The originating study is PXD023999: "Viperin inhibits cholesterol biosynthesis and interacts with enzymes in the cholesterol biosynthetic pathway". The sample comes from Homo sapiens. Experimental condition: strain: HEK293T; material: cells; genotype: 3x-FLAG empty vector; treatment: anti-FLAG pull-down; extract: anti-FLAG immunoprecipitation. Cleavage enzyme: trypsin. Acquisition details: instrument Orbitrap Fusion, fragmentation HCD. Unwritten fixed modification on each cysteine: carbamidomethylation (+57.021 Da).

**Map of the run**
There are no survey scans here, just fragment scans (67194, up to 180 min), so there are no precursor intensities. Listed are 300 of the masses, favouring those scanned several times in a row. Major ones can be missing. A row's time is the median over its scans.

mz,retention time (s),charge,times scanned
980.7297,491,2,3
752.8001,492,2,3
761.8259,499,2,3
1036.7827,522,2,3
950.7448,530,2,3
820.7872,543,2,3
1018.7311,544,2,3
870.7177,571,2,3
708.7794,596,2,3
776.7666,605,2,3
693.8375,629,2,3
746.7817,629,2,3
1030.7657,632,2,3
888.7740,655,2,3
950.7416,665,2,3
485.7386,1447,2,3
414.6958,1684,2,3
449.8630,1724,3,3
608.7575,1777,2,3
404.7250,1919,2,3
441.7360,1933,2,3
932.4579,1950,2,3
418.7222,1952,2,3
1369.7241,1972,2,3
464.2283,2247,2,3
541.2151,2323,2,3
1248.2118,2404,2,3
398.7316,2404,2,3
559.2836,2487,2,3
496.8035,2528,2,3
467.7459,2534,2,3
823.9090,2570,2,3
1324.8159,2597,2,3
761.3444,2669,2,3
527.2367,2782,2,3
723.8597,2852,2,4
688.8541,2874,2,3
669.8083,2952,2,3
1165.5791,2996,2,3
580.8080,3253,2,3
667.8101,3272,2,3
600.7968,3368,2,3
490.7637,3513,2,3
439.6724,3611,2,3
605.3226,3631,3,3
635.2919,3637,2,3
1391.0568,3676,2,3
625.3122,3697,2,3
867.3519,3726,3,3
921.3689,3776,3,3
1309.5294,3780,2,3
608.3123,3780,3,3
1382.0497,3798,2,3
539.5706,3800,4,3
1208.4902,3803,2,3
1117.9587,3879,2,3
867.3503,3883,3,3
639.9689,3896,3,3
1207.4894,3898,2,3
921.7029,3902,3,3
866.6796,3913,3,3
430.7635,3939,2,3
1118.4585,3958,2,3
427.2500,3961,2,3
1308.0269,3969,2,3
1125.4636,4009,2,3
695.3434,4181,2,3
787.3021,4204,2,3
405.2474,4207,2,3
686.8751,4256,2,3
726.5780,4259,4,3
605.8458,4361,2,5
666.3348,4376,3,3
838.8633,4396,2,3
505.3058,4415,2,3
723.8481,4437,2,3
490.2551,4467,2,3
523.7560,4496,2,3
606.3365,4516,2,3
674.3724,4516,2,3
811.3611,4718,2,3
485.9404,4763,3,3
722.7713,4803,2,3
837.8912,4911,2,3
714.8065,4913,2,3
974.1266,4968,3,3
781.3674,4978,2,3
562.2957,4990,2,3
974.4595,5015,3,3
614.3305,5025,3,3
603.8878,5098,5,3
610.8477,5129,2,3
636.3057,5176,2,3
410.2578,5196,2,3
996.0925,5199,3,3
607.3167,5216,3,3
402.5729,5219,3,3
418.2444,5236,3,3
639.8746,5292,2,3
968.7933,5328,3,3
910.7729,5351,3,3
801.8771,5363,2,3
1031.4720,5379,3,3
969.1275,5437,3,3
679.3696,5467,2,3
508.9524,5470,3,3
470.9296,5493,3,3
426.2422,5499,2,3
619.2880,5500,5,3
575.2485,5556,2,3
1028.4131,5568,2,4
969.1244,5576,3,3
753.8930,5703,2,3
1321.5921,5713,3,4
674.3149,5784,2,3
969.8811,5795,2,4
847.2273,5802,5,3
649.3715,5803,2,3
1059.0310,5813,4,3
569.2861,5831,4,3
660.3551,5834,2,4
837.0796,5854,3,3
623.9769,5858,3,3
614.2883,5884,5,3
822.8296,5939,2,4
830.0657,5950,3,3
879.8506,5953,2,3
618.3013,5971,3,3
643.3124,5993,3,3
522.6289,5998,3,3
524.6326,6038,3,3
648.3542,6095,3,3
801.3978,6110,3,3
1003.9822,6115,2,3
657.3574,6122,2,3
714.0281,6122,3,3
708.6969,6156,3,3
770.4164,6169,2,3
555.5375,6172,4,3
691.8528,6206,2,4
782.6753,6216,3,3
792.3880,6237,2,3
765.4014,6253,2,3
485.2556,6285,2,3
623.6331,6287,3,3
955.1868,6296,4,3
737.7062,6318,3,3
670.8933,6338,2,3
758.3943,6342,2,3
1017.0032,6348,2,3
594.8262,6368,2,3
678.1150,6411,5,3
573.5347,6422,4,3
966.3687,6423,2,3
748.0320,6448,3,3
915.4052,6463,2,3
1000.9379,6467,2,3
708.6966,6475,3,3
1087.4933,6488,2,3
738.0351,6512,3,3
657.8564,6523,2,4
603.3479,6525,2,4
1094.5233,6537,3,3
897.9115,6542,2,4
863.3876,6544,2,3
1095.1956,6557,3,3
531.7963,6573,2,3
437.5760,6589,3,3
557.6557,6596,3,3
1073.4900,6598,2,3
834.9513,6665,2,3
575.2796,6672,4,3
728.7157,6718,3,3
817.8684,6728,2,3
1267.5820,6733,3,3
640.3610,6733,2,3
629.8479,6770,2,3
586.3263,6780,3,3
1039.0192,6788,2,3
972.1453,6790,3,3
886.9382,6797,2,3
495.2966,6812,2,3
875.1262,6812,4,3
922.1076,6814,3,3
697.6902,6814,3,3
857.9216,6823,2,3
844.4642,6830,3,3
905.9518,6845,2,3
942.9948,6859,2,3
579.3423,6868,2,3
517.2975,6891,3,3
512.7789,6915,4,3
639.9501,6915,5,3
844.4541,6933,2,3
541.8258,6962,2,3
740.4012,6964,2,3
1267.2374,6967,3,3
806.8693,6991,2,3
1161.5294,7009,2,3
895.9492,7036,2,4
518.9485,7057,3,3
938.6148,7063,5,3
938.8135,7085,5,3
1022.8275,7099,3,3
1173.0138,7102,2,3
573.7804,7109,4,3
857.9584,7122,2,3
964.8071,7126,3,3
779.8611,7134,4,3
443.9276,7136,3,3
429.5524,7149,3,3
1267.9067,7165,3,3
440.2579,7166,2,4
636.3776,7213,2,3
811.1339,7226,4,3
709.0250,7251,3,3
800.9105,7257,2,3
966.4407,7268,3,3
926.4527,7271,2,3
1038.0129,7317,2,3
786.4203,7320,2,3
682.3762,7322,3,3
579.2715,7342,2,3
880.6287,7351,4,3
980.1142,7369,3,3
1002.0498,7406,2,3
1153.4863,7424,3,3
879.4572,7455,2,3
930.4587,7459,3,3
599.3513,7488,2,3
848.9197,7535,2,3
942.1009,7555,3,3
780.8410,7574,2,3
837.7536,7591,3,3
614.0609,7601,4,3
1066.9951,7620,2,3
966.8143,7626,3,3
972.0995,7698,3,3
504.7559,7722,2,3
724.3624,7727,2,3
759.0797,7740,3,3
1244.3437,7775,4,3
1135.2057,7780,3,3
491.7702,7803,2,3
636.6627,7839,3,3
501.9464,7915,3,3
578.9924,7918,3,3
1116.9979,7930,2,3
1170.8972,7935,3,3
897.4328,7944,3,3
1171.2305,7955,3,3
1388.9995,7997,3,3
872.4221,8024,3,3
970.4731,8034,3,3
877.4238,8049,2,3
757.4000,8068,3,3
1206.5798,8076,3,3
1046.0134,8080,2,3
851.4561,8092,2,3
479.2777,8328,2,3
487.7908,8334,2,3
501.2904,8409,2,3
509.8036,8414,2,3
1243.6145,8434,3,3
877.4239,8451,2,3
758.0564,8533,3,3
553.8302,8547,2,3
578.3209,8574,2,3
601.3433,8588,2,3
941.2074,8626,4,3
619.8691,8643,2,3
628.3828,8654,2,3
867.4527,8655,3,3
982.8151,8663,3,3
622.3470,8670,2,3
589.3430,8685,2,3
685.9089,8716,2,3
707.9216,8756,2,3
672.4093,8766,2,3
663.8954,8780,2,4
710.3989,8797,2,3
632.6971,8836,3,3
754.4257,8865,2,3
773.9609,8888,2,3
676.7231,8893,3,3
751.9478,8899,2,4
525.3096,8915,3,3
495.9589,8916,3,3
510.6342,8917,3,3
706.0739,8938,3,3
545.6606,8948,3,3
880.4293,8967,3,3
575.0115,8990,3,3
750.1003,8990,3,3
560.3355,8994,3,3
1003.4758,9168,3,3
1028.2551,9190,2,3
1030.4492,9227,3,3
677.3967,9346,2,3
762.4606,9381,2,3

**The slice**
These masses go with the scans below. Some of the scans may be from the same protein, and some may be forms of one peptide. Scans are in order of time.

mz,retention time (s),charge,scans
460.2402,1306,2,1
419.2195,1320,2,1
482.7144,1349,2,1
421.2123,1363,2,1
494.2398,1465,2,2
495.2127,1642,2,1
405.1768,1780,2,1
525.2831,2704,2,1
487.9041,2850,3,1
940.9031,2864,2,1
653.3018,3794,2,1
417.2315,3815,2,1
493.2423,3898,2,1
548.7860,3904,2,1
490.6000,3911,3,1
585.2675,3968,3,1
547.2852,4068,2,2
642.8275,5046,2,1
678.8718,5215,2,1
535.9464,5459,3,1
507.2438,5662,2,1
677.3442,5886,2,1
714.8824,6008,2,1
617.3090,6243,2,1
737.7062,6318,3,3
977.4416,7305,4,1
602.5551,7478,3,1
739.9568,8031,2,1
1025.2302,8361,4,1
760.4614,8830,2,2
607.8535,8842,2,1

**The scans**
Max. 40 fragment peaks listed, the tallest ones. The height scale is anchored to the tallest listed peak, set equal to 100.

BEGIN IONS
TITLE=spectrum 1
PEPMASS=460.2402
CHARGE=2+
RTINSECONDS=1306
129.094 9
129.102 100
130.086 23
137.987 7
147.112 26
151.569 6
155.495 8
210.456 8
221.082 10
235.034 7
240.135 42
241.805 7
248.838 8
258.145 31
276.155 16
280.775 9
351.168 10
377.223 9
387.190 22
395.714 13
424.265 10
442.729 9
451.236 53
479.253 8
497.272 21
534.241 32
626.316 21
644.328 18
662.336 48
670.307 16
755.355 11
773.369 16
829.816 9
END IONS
Top candidate: EKKEEEK [fair] or EKEKEEK [speculative]
More than one peptide fits the precursor and some of the fragments.
Peak annotations for the first candidate: 147.11 is y1+, 276.16 is y2+, 534.24 is y4+, 662.34 is y5+, 395.71 is y6++, 258.15 is b2+, 644.33 is b5+, 773.37 is b6+, 387.19 is b6++, 129.10 is y1-H2O+, 130.09 is y1-NH3+, 240.14 is b2-H2O+, 497.27 is b4-H2O+, 626.32 is b5-H2O+, 755.36 is b6-H2O+, 451.24 is p-H2O++

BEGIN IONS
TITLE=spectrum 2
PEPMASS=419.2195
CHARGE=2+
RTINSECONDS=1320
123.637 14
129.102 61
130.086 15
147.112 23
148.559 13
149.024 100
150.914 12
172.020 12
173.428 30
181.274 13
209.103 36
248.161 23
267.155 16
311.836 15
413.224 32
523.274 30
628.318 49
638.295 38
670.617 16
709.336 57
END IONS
Top candidate: KADSSTTK [firm]
Source protein: Protein DEK (DEK, P35659)
Peak annotations: 147.11 is y1+, 248.16 is y2+, 523.27 is y5+, 638.30 is y6+, 709.34 is y7+, 129.10 is y1-H2O+, 130.09 is y1-NH3+

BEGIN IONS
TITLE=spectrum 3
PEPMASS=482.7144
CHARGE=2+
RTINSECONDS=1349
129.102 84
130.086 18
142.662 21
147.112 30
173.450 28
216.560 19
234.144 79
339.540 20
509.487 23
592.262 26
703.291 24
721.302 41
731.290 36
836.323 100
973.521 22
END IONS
Top candidate: KDEENDSK [firm]
Source protein: Cytoplasmic dynein 1 intermediate chain 2 (DYNC1I2, Q13409)
Peak annotations: 147.11 is y1+, 234.14 is y2+, 592.26 is y5+, 721.30 is y6+, 836.32 is y7+, 731.29 is b6+, 129.10 is y1-H2O+, 130.09 is y1-NH3+, 703.29 is y6-H2O+

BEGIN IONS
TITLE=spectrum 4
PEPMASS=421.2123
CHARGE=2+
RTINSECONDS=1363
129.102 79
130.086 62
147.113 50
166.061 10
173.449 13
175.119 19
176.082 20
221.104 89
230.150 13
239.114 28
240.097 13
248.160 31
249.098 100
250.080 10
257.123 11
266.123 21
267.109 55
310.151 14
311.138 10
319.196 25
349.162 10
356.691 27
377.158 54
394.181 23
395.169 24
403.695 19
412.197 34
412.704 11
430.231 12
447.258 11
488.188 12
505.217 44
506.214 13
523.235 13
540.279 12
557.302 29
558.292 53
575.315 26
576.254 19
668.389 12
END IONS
Top candidate: EHQQATK [firm]
Source protein: Ubiquitin carboxyl-terminal hydrolase 15 (USP15, Q9Y4E8)
Peak annotations: 147.11 is y1+, 248.16 is y2+, 319.20 is y3+, 447.26 is y4+, 575.32 is y5+, 356.69 is y6++, 267.11 is b2+, 395.17 is b3+, 523.24 is b4+, 129.10 is y1-H2O+, 130.09 is y1-NH3+, 230.15 is y2-H2O+, 430.23 is y4-NH3+, 557.30 is y5-H2O+, 558.29 is y5-NH3+, 249.10 is b2-H2O+, 377.16 is b3-H2O+, 505.22 is b4-H2O+, 576.25 is b5-H2O+, 239.11 is a2+, 412.70 is p-NH3++, 257.12 is internal-QQ, 266.12 is internal-HQ, 394.18 is internal-HQQ

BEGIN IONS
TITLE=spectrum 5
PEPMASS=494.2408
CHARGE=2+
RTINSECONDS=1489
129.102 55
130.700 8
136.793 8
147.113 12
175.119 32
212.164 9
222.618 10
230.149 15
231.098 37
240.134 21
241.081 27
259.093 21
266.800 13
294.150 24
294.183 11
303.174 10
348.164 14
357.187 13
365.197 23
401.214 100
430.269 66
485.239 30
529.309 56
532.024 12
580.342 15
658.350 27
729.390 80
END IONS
Top candidate: EEAEKPER [firm]
Source protein: Glucosidase 2 subunit beta (PRKCSH, P14314)
Peak annotations: 175.12 is y1+, 401.21 is y3+, 529.31 is y4+, 658.35 is y5+, 729.39 is y6+, 365.20 is y6++, 259.09 is b2+, 241.08 is b2-H2O+, 231.10 is a2+, 485.24 is p-H2O++

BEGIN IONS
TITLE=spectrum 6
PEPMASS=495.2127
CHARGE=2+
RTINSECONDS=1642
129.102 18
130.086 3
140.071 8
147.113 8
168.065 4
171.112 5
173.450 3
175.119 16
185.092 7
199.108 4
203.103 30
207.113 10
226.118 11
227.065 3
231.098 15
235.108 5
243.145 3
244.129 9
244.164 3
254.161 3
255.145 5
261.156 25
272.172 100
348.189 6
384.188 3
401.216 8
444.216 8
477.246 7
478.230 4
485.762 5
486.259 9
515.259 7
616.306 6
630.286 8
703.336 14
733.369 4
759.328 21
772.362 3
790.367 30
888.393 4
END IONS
Top candidate: TEEDQDPR [firm]
Source protein: Midasin (MDN1, Q9NU22)
Peak annotations: 175.12 is y1+, 272.17 is y2+, 515.26 is y4+, 630.29 is y5+, 759.33 is y6+, 231.10 is b2+, 254.16 is y2-H2O+, 255.15 is y2-NH3+, 203.10 is a2+

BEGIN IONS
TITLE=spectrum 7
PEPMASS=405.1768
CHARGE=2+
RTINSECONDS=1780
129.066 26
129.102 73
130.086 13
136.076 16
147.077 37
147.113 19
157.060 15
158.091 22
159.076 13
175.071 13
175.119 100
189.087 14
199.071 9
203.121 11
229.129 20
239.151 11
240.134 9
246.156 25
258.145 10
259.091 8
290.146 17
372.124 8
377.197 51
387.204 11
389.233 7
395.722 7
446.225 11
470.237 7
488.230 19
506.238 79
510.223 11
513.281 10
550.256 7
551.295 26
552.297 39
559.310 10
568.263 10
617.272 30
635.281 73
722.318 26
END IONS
Top candidate: SSEEMAR [firm]
Source protein: Translation initiation factor eIF2B subunit beta (EIF2B2, P49770)
Peak annotations: 175.12 is y1+, 246.16 is y2+, 377.20 is y3+, 506.24 is y4+, 635.28 is y5+, 722.32 is y6+, 175.07 is b2+, 158.09 is y1-NH3+, 229.13 is y2-NH3+, 488.23 is y4-H2O+, 617.27 is y5-H2O+, 157.06 is b2-H2O+, 147.08 is a2+, 259.09 is internal-EE

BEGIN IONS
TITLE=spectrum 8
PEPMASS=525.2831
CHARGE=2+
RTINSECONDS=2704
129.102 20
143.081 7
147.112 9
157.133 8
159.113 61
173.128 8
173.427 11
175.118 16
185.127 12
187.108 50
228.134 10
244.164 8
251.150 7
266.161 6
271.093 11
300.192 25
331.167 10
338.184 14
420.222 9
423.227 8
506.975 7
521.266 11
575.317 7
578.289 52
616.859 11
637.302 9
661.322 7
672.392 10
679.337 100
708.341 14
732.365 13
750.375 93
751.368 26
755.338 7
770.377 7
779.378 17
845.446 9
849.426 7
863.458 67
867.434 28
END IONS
Top candidate: SVLATGTSSAR [firm]
Source protein: Ras-associating and dilute domain-containing protein (RADIL, Q96JH8)
Peak annotations: 175.12 is y1+, 420.22 is y4+, 521.27 is y5+, 578.29 is y6+, 679.34 is y7+, 750.38 is y8+, 863.46 is y9+, 187.11 is b2+, 300.19 is b3+, 661.32 is y7-H2O+, 331.17 is y7-H2O++, 732.37 is y8-H2O+, 845.45 is y9-H2O+, 423.23 is y9-H2O++, 159.11 is a2+, 157.13 is internal-LA-CO, 185.13 is internal-LA

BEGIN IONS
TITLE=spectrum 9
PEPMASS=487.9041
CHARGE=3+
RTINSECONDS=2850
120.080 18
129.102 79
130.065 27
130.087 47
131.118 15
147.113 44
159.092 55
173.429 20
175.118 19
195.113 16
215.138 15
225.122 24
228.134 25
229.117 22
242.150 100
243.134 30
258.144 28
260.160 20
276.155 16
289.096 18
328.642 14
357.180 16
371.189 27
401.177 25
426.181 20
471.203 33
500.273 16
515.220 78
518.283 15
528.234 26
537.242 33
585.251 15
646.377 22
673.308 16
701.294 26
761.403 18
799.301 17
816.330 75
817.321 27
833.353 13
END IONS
Top candidate: RDENWDKEIEK [firm]
Source protein: Synapse-associated protein 1 (SYAP1, Q96A49)
Peak annotations: 147.11 is y1+, 276.16 is y2+, 518.28 is y4+, 646.38 is y5+, 761.40 is y6+, 401.18 is b3+, 515.22 is b4+, 701.29 is b5+, 816.33 is b6+, 537.24 is b8++, 129.10 is y1-H2O+, 130.09 is y1-NH3+, 258.14 is y2-H2O+, 500.27 is y4-H2O+, 799.30 is b6-NH3+, 528.23 is b8-H2O++, 673.31 is a5+, 215.14 is internal-EI-CO, 225.12 is internal-EI-H2O, 243.13 is internal-EI, 159.09 is W immonium

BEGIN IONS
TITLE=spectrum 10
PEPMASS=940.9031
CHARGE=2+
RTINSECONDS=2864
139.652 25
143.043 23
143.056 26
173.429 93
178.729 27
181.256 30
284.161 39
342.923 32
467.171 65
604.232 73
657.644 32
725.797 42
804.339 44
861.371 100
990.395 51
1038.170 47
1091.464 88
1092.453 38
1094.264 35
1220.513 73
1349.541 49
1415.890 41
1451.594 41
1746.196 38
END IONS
Top candidate: ISTETEETEGSLHCCK [firm]
Source protein: Ubiquitin carboxyl-terminal hydrolase 15 (USP15, Q9Y4E8)
Peak annotations: 467.17 is y3+, 604.23 is y4+, 804.34 is y6+, 861.37 is y7+, 990.40 is y8+, 1091.46 is y9+, 1220.51 is y10+, 1349.54 is y11+, 725.80 is y12++, 284.16 is b3-H2O+

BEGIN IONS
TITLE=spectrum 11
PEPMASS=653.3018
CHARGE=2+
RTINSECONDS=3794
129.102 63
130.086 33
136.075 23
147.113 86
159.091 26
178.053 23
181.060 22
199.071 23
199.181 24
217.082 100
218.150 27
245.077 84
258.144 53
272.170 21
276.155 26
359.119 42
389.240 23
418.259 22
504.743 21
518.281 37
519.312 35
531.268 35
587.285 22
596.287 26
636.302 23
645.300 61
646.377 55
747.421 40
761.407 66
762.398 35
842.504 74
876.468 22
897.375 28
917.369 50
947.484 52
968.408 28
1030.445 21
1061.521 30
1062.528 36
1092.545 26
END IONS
Against scan 9, the neutral mass is about 156.10 Da lighter. Recurring here: that scan's y1+, y2+, y4+, y5+ and y6+. Shifted by that mass: scan 9's b3+ to 245.08 (b2+ here), b4+ to 359.12 (b3+ here).
Top candidate: DENWDKEIEK [firm]
Source protein: Synapse-associated protein 1 (SYAP1, Q96A49)
Peak annotations: 147.11 is y1+, 276.16 is y2+, 389.24 is y3+, 518.28 is y4+, 646.38 is y5+, 761.41 is y6+, 947.48 is y7+, 1061.52 is y8+, 531.27 is y8++, 245.08 is b2+, 359.12 is b3+, 917.37 is b7+, 1030.45 is b8+, 129.10 is y1-H2O+, 130.09 is y1-NH3+, 258.14 is y2-H2O+, 217.08 is a2+, 159.09 is W immonium, 1062.53 is y8+ iso1

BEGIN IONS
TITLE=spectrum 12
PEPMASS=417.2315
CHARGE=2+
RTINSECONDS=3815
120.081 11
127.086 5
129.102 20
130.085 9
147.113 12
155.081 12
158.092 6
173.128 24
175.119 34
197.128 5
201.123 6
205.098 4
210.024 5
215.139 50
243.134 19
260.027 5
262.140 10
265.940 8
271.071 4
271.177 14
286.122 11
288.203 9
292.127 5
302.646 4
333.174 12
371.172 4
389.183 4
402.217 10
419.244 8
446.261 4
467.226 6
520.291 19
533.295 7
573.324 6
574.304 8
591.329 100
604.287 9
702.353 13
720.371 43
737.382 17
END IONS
Top candidate: LEATMLR [firm]
Source protein: Transducin beta-like protein 3 (TBL3, Q12788)
Peak annotations: 175.12 is y1+, 288.20 is y2+, 419.24 is y3+, 520.29 is y4+, 591.33 is y5+, 720.37 is y6+, 243.13 is b2+, 158.09 is y1-NH3+, 271.18 is y2-NH3+, 402.22 is y3-NH3+, 574.30 is y5-NH3+, 215.14 is a2+

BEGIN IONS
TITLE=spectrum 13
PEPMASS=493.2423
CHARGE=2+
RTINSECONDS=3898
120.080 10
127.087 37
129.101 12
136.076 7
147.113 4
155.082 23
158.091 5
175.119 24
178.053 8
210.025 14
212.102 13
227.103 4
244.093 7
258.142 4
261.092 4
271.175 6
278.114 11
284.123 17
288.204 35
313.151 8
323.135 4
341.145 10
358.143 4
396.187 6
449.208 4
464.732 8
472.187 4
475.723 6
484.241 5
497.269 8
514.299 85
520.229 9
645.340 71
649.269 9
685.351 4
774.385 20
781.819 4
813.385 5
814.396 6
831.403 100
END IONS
Top candidate: GPGEMPEIR [firm]
Source protein: Midasin (MDN1, Q9NU22)
Peak annotations: 175.12 is y1+, 288.20 is y2+, 514.30 is y4+, 645.34 is y5+, 774.39 is y6+, 831.40 is y7+, 464.73 is y8++, 155.08 is b2+, 212.10 is b3+, 341.15 is b4+, 472.19 is b5+, 158.09 is y1-NH3+, 271.18 is y2-NH3+, 497.27 is y4-NH3+, 813.39 is y7-H2O+, 323.14 is b4-H2O+, 127.09 is a2+, 313.15 is a4+, 484.24 is p-H2O++, 227.10 is internal-PE, 261.09 is internal-EM, 284.12 is internal-PGE, 358.14 is internal-EMP

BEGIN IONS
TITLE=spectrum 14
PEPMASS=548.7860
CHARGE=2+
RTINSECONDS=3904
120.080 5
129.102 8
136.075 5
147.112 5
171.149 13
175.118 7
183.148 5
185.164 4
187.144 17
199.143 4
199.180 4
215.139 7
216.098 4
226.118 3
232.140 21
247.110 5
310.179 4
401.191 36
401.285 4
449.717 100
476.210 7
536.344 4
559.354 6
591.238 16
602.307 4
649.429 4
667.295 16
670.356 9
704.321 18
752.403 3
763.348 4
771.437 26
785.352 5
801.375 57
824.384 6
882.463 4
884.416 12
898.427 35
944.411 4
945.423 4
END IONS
Top candidate: VVPPLDEDGR [firm]
Source protein: Cyclin-dependent kinase 2 (CDK2, P24941)
Peak annotations: 175.12 is y1+, 232.14 is y2+, 476.21 is y4+, 591.24 is y5+, 704.32 is y6+, 801.38 is y7+, 401.19 is y7++, 898.43 is y8+, 449.72 is y8++, 199.14 is b2+, 171.15 is a2+, 667.30 is internal-PPLDED

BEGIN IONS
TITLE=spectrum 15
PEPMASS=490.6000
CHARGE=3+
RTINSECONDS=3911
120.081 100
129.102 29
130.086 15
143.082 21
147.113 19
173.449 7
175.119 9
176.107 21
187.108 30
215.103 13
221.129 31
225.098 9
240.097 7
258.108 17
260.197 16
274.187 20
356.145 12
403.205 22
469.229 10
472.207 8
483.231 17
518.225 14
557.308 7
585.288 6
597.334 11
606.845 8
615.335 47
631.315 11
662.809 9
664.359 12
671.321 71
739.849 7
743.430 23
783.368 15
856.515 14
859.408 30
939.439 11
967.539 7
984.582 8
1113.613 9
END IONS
Top candidate: AADVEQLKPEEIK [firm]
Source protein: Midasin (MDN1, Q9NU22)
Peak annotations: 147.11 is y1+, 260.20 is y2+, 615.34 is y5+, 743.43 is y6+, 856.52 is y7+, 1113.61 is y9+, 557.31 is y9++, 606.85 is y10++, 664.36 is y11++, 143.08 is b2+, 258.11 is b3+, 129.10 is y1-H2O+, 130.09 is y1-NH3+, 967.54 is y8-NH3+, 240.10 is b3-H2O+, 356.15 is internal-PEE, 469.23 is internal-PEEI, 472.21 is internal-DVEQ

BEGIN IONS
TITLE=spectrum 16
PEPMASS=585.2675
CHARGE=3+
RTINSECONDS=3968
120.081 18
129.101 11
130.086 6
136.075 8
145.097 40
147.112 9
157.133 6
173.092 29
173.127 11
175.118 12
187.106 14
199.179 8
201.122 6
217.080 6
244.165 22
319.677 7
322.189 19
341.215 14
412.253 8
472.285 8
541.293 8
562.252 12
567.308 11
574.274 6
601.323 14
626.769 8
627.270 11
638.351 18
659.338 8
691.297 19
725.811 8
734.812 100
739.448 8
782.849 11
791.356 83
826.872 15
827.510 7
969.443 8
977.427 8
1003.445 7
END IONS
Top candidate: TALSEEEEEEREFR [firm]
Source protein: Midasin (MDN1, Q9NU22)
Peak annotations: 175.12 is y1+, 322.19 is y2+, 562.25 is y8++, 626.77 is y9++, 691.30 is y10++, 734.81 is y11++, 791.36 is y12++, 826.87 is y13++, 173.09 is b2+, 977.43 is y7-NH3+, 725.81 is y11-H2O++, 782.85 is y12-NH3++, 145.10 is a2+, 173.13 is internal-LS-CO, 201.12 is internal-LS, 217.08 is internal-SE, 120.08 is F immonium, 627.27 is y9++ iso1

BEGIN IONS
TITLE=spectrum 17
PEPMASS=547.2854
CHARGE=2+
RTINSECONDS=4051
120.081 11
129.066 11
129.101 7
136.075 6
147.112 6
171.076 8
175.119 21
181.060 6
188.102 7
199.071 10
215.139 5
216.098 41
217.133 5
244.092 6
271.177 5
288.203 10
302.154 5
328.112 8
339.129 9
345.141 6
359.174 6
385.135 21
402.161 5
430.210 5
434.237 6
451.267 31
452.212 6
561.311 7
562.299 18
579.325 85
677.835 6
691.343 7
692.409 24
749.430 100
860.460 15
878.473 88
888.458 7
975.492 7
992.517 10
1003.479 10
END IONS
Top candidate: TNEGIQYLR [firm]
Source protein: Small ribosomal subunit protein eS10 (RPS10, P46783)
Peak annotations: 175.12 is y1+, 288.20 is y2+, 451.27 is y3+, 579.33 is y4+, 692.41 is y5+, 749.43 is y6+, 878.47 is y7+, 992.52 is y8+, 216.10 is b2+, 345.14 is b3+, 402.16 is b4+, 271.18 is y2-NH3+, 434.24 is y3-NH3+, 561.31 is y4-H2O+, 562.30 is y4-NH3+, 860.46 is y7-H2O+, 975.49 is y8-NH3+, 199.07 is b2-NH3+, 328.11 is b3-NH3+, 385.14 is b4-NH3+, 188.10 is a2+, 244.09 is internal-NE, 136.08 is Y immonium

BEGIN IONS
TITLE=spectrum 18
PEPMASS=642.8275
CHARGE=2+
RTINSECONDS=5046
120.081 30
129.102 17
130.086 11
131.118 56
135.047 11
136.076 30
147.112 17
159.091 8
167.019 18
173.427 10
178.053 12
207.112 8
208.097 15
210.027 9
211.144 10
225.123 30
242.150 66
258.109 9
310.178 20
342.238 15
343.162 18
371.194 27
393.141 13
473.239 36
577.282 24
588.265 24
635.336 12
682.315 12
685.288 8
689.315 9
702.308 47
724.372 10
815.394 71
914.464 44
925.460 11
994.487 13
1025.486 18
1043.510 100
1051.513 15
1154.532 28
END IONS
Top candidate: LQEVLNDYYK [firm]
Source protein: Protein LTV1 homolog (LTV1, Q96GA3)
Peak annotations: 147.11 is y1+, 310.18 is y2+, 473.24 is y3+, 588.27 is y4+, 702.31 is y5+, 815.39 is y6+, 914.46 is y7+, 1043.51 is y8+, 242.15 is b2+, 371.19 is b3+, 129.10 is y1-H2O+, 130.09 is y1-NH3+, 685.29 is y5-NH3+, 1025.49 is y8-H2O+, 1154.53 is y9-NH3+, 577.28 is y9-H2O++, 225.12 is b2-NH3+, 258.11 is internal-QE, 343.16 is internal-LND, 393.14 is internal-NDY, 136.08 is Y immonium

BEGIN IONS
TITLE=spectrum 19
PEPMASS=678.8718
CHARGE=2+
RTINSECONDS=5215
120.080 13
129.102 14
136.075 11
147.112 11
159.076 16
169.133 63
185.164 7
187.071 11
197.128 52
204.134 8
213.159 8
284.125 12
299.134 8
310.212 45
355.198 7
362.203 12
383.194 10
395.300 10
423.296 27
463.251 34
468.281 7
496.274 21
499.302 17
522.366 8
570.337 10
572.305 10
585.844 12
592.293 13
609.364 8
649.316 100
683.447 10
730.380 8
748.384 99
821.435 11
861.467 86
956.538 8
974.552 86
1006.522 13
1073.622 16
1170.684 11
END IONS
Top candidate: GEPVLLVGETGTGK [firm]
Source protein: Midasin (MDN1, Q9NU22)
Peak annotations: 147.11 is y1+, 204.13 is y2+, 362.20 is y4+, 463.25 is y5+, 592.29 is y6+, 649.32 is y7+, 748.38 is y8+, 861.47 is y9+, 974.55 is y10+, 1073.62 is y11+, 1170.68 is y12+, 585.84 is y12++, 187.07 is b2+, 284.13 is b3+, 383.19 is b4+, 496.27 is b5+, 609.36 is b6+, 129.10 is y1-H2O+, 730.38 is y8-H2O+, 956.54 is y10-H2O+, 159.08 is a2+, 355.20 is a4+, 468.28 is a5+, 169.13 is internal-PV-CO, 185.16 is internal-VL-CO, 197.13 is internal-PV, 213.16 is internal-VL, 310.21 is internal-PVL, 423.30 is internal-PVLL, 522.37 is internal-PVLLV

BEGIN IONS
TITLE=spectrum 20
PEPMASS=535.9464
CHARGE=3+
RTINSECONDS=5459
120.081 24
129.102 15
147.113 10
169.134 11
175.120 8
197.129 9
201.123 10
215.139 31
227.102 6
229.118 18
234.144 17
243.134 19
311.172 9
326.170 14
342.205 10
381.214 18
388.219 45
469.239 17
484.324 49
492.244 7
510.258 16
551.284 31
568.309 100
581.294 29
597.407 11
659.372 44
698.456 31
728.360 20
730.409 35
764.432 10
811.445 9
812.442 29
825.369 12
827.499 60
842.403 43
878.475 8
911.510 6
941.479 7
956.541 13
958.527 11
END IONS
Top candidate: KNPEVPVNFAEFSK [firm]
Source protein: High mobility group protein B3 (HMGB3, O15347)
Peak annotations: 147.11 is y1+, 234.14 is y2+, 381.21 is y3+, 510.26 is y4+, 581.29 is y5+, 728.36 is y6+, 842.40 is y7+, 941.48 is y8+, 469.24 is b4+, 568.31 is b5+, 764.43 is b7+, 878.48 is b8+, 129.10 is y1-H2O+, 492.24 is y4-H2O+, 551.28 is b5-NH3+, 169.13 is internal-VP-CO, 197.13 is internal-VP, 201.12 is internal-EV-CO, 227.10 is internal-PE, 229.12 is internal-EV, 311.17 is internal-PVN, 326.17 is internal-PEV, 120.08 is F immonium
Likely also present: LEETLPVIR (2+), giving 175.12 is y1+, 243.13 is b2+, 484.32 is y4+, 597.41 is y5+, 698.46 is y6+, 827.50 is y7+, 956.54 is y8+

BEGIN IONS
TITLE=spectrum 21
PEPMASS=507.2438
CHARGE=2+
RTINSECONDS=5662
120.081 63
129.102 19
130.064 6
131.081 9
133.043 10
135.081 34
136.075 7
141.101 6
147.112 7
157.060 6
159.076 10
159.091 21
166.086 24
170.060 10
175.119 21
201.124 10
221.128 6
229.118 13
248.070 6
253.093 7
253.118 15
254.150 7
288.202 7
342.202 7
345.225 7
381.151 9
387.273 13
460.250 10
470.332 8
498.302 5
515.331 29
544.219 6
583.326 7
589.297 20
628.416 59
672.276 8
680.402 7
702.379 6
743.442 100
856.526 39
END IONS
Top candidate: MKVELCSF [tentative]
Source protein: Large ribosomal subunit protein eL24 (RPL24, P83731), if the peptide is right
Peak annotations: 166.09 is y1+, 253.12 is y2+, 583.33 is b5-H2O+, 120.08 is F immonium, 133.04 is C(cam) immonium

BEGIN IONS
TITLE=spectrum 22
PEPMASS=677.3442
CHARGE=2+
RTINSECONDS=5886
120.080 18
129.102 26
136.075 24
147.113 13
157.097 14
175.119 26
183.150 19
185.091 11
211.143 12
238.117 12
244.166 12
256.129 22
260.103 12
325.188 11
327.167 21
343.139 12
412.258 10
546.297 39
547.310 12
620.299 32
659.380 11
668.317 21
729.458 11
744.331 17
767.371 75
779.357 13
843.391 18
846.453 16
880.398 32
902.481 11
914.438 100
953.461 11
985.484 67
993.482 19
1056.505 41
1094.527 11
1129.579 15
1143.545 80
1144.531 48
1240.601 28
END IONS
Top candidate: LPSAAFFSETQR [firm]
Source protein: eIF-2-alpha kinase GCN2 (EIF2AK4, Q9P2K8)
Peak annotations: 175.12 is y1+, 620.30 is y5+, 767.37 is y6+, 914.44 is y7+, 985.48 is y8+, 1056.51 is y9+, 1143.55 is y10+, 1240.60 is y11+, 211.14 is b2+, 183.15 is a2+, 157.10 is internal-PS-CO, 185.09 is internal-PS, 238.12 is internal-PSA-H2O, 256.13 is internal-PSA, 327.17 is internal-PSAA, 120.08 is F immonium

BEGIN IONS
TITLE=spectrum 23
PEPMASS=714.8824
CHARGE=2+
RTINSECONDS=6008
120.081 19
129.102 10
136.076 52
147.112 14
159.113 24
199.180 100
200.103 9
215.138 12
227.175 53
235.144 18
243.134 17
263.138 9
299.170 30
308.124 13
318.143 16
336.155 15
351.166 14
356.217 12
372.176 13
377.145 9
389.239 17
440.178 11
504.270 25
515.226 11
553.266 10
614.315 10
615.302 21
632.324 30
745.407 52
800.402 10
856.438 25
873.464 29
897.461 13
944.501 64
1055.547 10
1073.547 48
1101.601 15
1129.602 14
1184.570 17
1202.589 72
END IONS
Top candidate: LLEEAQLQDLEK [firm]
Source protein: Midasin (MDN1, Q9NU22)
Peak annotations: 147.11 is y1+, 389.24 is y3+, 504.27 is y4+, 632.32 is y5+, 745.41 is y6+, 873.46 is y7+, 944.50 is y8+, 1073.55 is y9+, 1202.59 is y10+, 227.18 is b2+, 356.22 is b3+, 129.10 is y1-H2O+, 614.32 is y5-H2O+, 615.30 is y5-NH3+, 856.44 is y7-NH3+, 1184.57 is y10-H2O+, 199.18 is a2+, 200.10 is internal-AQ, 215.14 is internal-LE-CO, 243.13 is internal-LE, 372.18 is internal-LEE

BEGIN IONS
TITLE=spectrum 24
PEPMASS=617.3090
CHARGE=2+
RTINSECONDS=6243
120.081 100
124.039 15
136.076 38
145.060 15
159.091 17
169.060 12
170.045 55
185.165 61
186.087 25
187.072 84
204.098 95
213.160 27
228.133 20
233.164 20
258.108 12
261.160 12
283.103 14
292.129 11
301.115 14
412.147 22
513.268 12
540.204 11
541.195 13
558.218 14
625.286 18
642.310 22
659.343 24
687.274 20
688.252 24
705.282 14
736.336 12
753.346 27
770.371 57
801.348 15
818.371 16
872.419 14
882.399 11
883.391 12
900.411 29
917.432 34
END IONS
Top candidate: VLEGNEQFINA [firm]
Source protein: Trypsin (P00761, Sus scrofa) (or a close relative), a common contaminant
Peak annotations: 204.10 is y2+, 213.16 is b2+, 513.27 is b5+, 642.31 is b6+, 770.37 is b7+, 917.43 is b8+, 186.09 is y2-H2O+, 187.07 is y2-NH3+, 818.37 is y7-NH3+, 625.29 is b6-NH3+, 753.35 is b7-NH3+, 900.41 is b8-NH3+, 185.17 is a2+, 228.13 is internal-IN, 233.16 is internal-FI-CO, 258.11 is internal-EQ, 261.16 is internal-FI, 283.10 is internal-EGN-H2O, 301.12 is internal-EGN, 120.08 is F immonium

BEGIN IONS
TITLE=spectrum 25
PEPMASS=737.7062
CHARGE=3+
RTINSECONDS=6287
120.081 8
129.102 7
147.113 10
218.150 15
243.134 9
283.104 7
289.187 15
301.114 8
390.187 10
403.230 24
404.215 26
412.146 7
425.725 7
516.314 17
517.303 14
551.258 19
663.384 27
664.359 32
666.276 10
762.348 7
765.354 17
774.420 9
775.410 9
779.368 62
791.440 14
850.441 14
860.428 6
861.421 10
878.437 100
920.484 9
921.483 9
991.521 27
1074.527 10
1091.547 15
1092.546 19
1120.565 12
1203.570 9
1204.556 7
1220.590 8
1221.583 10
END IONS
Top candidate: LGEHNIDVLEGNEQFINAAK [firm]
Source protein: Trypsin (P00761, Sus scrofa), a common contaminant
Peak annotations: 147.11 is y1+, 218.15 is y2+, 289.19 is y3+, 403.23 is y4+, 516.31 is y5+, 663.38 is y6+, 791.44 is y7+, 920.48 is y8+, 1091.55 is y10+, 1220.59 is y11+, 551.26 is b5+, 779.37 is b7+, 390.19 is b7++, 878.44 is b8+, 991.52 is b9+, 1120.57 is b10+, 129.10 is y1-H2O+, 774.42 is y7-NH3+, 1074.53 is y10-NH3+, 1203.57 is y11-NH3+, 762.35 is b7-NH3+, 860.43 is b8-H2O+, 850.44 is a8+, 243.13 is internal-LE, 283.10 is internal-EGN-H2O, 301.11 is internal-EGN, 120.08 is F immonium, 921.48 is y8+ iso1, 1092.55 is y10+ iso1

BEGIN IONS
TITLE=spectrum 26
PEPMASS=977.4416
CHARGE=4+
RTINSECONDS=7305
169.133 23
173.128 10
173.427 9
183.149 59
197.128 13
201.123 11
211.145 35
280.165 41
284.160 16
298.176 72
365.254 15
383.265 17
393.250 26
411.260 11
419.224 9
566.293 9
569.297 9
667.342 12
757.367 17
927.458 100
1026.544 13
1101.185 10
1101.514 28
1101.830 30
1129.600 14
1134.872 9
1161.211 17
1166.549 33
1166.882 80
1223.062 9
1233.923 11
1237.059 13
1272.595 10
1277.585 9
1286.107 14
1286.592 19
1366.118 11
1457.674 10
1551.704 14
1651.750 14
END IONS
Top candidate: no confident match

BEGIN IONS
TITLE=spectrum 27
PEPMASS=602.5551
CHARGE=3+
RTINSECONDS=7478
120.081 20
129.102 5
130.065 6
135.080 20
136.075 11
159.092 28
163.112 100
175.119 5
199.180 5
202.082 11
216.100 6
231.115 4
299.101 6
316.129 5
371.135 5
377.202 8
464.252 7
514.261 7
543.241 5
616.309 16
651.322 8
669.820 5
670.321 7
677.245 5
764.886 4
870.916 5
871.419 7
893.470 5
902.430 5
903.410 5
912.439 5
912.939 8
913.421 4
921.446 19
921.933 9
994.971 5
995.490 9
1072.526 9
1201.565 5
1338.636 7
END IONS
Top candidate: unassigned

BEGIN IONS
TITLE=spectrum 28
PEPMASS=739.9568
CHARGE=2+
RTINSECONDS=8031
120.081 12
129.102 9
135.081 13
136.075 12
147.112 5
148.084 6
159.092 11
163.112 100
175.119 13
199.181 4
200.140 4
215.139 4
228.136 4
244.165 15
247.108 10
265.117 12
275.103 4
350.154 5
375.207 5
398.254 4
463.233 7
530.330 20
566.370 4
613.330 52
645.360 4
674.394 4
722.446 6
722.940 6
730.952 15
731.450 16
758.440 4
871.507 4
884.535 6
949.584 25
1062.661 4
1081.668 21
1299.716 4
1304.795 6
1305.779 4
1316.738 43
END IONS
Top candidate: QLRPLLLDLLER [firm]
Source protein: Midasin (MDN1, Q9NU22)
Peak annotations: 175.12 is y1+, 530.33 is y4+, 645.36 is y5+, 758.44 is y6+, 1081.67 is y9+, 398.25 is b3+, 949.58 is b8+, 1062.66 is b9+, 1304.80 is b11+, 730.95 is p-H2O++, 731.45 is p-NH3++

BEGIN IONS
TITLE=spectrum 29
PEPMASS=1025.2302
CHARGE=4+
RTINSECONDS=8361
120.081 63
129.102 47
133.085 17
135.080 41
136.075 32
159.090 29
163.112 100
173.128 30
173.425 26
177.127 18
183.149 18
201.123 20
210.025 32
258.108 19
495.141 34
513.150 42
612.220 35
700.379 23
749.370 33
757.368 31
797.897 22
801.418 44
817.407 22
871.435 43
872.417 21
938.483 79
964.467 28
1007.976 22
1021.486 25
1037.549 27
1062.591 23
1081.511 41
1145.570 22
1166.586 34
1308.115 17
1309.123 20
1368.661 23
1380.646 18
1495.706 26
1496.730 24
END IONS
Top candidate: QEETAVLEEDSADWEKELQQELQEYEVVTESEKR as its M+1 isotope [tentative]
Source protein: Synapse-associated protein 1 (SYAP1, Q96A49), if the peptide is right
Peak annotations: 749.37 is y6+, 1368.66 is y11+, 1496.73 is y12+, 258.11 is b2+, 136.08 is Y immonium, 159.09 is W immonium

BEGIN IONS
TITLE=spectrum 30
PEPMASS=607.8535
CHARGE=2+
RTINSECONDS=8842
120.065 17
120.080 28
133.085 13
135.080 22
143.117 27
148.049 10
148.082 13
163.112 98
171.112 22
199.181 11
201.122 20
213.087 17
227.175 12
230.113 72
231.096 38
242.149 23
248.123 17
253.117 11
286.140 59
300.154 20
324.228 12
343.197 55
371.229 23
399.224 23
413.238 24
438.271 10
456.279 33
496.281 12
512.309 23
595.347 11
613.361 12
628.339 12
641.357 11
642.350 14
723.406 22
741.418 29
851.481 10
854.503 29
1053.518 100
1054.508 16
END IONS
Top candidate: VADILTQLLQT [firm]
Source protein: Apoptosis inhibitor 5 (API5, Q9BZZ5)
Peak annotations: 120.07 is y1+, 248.12 is y2+, 171.11 is b2+, 286.14 is b3+, 399.22 is b4+, 512.31 is b5+, 613.36 is b6+, 741.42 is b7+, 854.50 is b8+, 230.11 is y2-H2O+, 231.10 is y2-NH3+, 343.20 is y3-H2O+, 456.28 is y4-H2O+, 595.35 is b6-H2O+, 723.41 is b7-H2O+, 143.12 is a2+, 371.23 is a4+, 199.18 is internal-IL-CO, 227.18 is internal-IL, 242.15 is internal-QL, 300.15 is internal-ADI, 413.24 is internal-ADIL

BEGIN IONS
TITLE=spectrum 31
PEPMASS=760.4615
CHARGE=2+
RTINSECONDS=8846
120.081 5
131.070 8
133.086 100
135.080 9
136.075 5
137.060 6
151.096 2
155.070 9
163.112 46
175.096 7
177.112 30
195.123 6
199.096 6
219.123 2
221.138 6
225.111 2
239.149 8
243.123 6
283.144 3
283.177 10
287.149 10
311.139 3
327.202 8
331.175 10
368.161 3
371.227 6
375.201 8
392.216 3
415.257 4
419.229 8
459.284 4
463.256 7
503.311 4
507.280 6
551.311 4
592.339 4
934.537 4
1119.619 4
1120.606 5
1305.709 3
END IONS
Top candidate: unknown

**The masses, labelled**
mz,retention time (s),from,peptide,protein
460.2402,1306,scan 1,EKKEEEK (uncertain),-
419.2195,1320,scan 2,KADSSTTK,DEK
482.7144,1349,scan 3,KDEENDSK,DYNC1I2
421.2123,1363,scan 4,EHQQATK,USP15
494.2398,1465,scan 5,EEAEKPER,PRKCSH
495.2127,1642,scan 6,TEEDQDPR,MDN1
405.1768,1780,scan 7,SSEEMAR,EIF2B2
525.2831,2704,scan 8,SVLATGTSSAR,RADIL
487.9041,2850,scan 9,RDENWDKEIEK,SYAP1
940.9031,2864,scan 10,ISTETEETEGSLHCCK,USP15
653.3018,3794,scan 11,DENWDKEIEK,SYAP1
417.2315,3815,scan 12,LEATMLR,TBL3
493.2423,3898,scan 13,GPGEMPEIR,MDN1
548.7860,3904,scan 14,VVPPLDEDGR,CDK2
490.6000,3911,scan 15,AADVEQLKPEEIK,MDN1
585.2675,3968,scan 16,TALSEEEEEEREFR,MDN1
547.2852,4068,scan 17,TNEGIQYLR,RPS10
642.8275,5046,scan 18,LQEVLNDYYK,LTV1
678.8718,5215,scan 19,GEPVLLVGETGTGK,MDN1
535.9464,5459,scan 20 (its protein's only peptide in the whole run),KNPEVPVNFAEFSK,HMGB3 (rests on one peptide)
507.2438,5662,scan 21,MKVELCSF (only a guess),"RPL24, if the peptide is right"
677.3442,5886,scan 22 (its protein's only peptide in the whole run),LPSAAFFSETQR,EIF2AK4 (rests on one peptide)
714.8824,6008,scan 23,LLEEAQLQDLEK,MDN1
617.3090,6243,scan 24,VLEGNEQFINA,"Trypsin (P00761) of Sus scrofa (or a close relative), a contaminant"
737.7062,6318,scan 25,LGEHNIDVLEGNEQFINAAK,"Trypsin (P00761) of Sus scrofa, a contaminant"
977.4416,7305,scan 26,unknown,-
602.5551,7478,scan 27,unknown,-
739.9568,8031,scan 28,QLRPLLLDLLER,MDN1
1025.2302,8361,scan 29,QEETAVLEEDSADWEKELQQELQEYEVVTESEKR as its M+1 isotope (uncertain),"SYAP1, if the peptide is right"
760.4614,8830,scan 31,unknown,-
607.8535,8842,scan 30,VADILTQLLQT,API5

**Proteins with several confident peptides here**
- Scans 4 and 10: 2 peptides of Ubiquitin carboxyl-terminal hydrolase 15 (USP15, Q9Y4E8). These scans cover residues 620-635 and 814-820 of its 981 residues.
- Scans 6, 13, 15, 16, 19, 23 and 28: 7 peptides of Midasin (MDN1, Q9NU22). These scans cover residues 64-75, 222-233, 670-683, 3562-3575, 5201-5213, 5234-5241 and 5547-5555 of its 5596 residues.
- Scans 9 and 11: 2 peptides of Synapse-associated protein 1 (SYAP1, Q96A49). These scans cover residues 336-346 of its 352 residues. Scan 29 may belong here too.
- Scans 24 and 25: 2 peptides of Trypsin (P00761, Sus scrofa), a common contaminant. These scans cover residues 58-77 of its 231 residues. 1 of the peptides could also come from a close relative.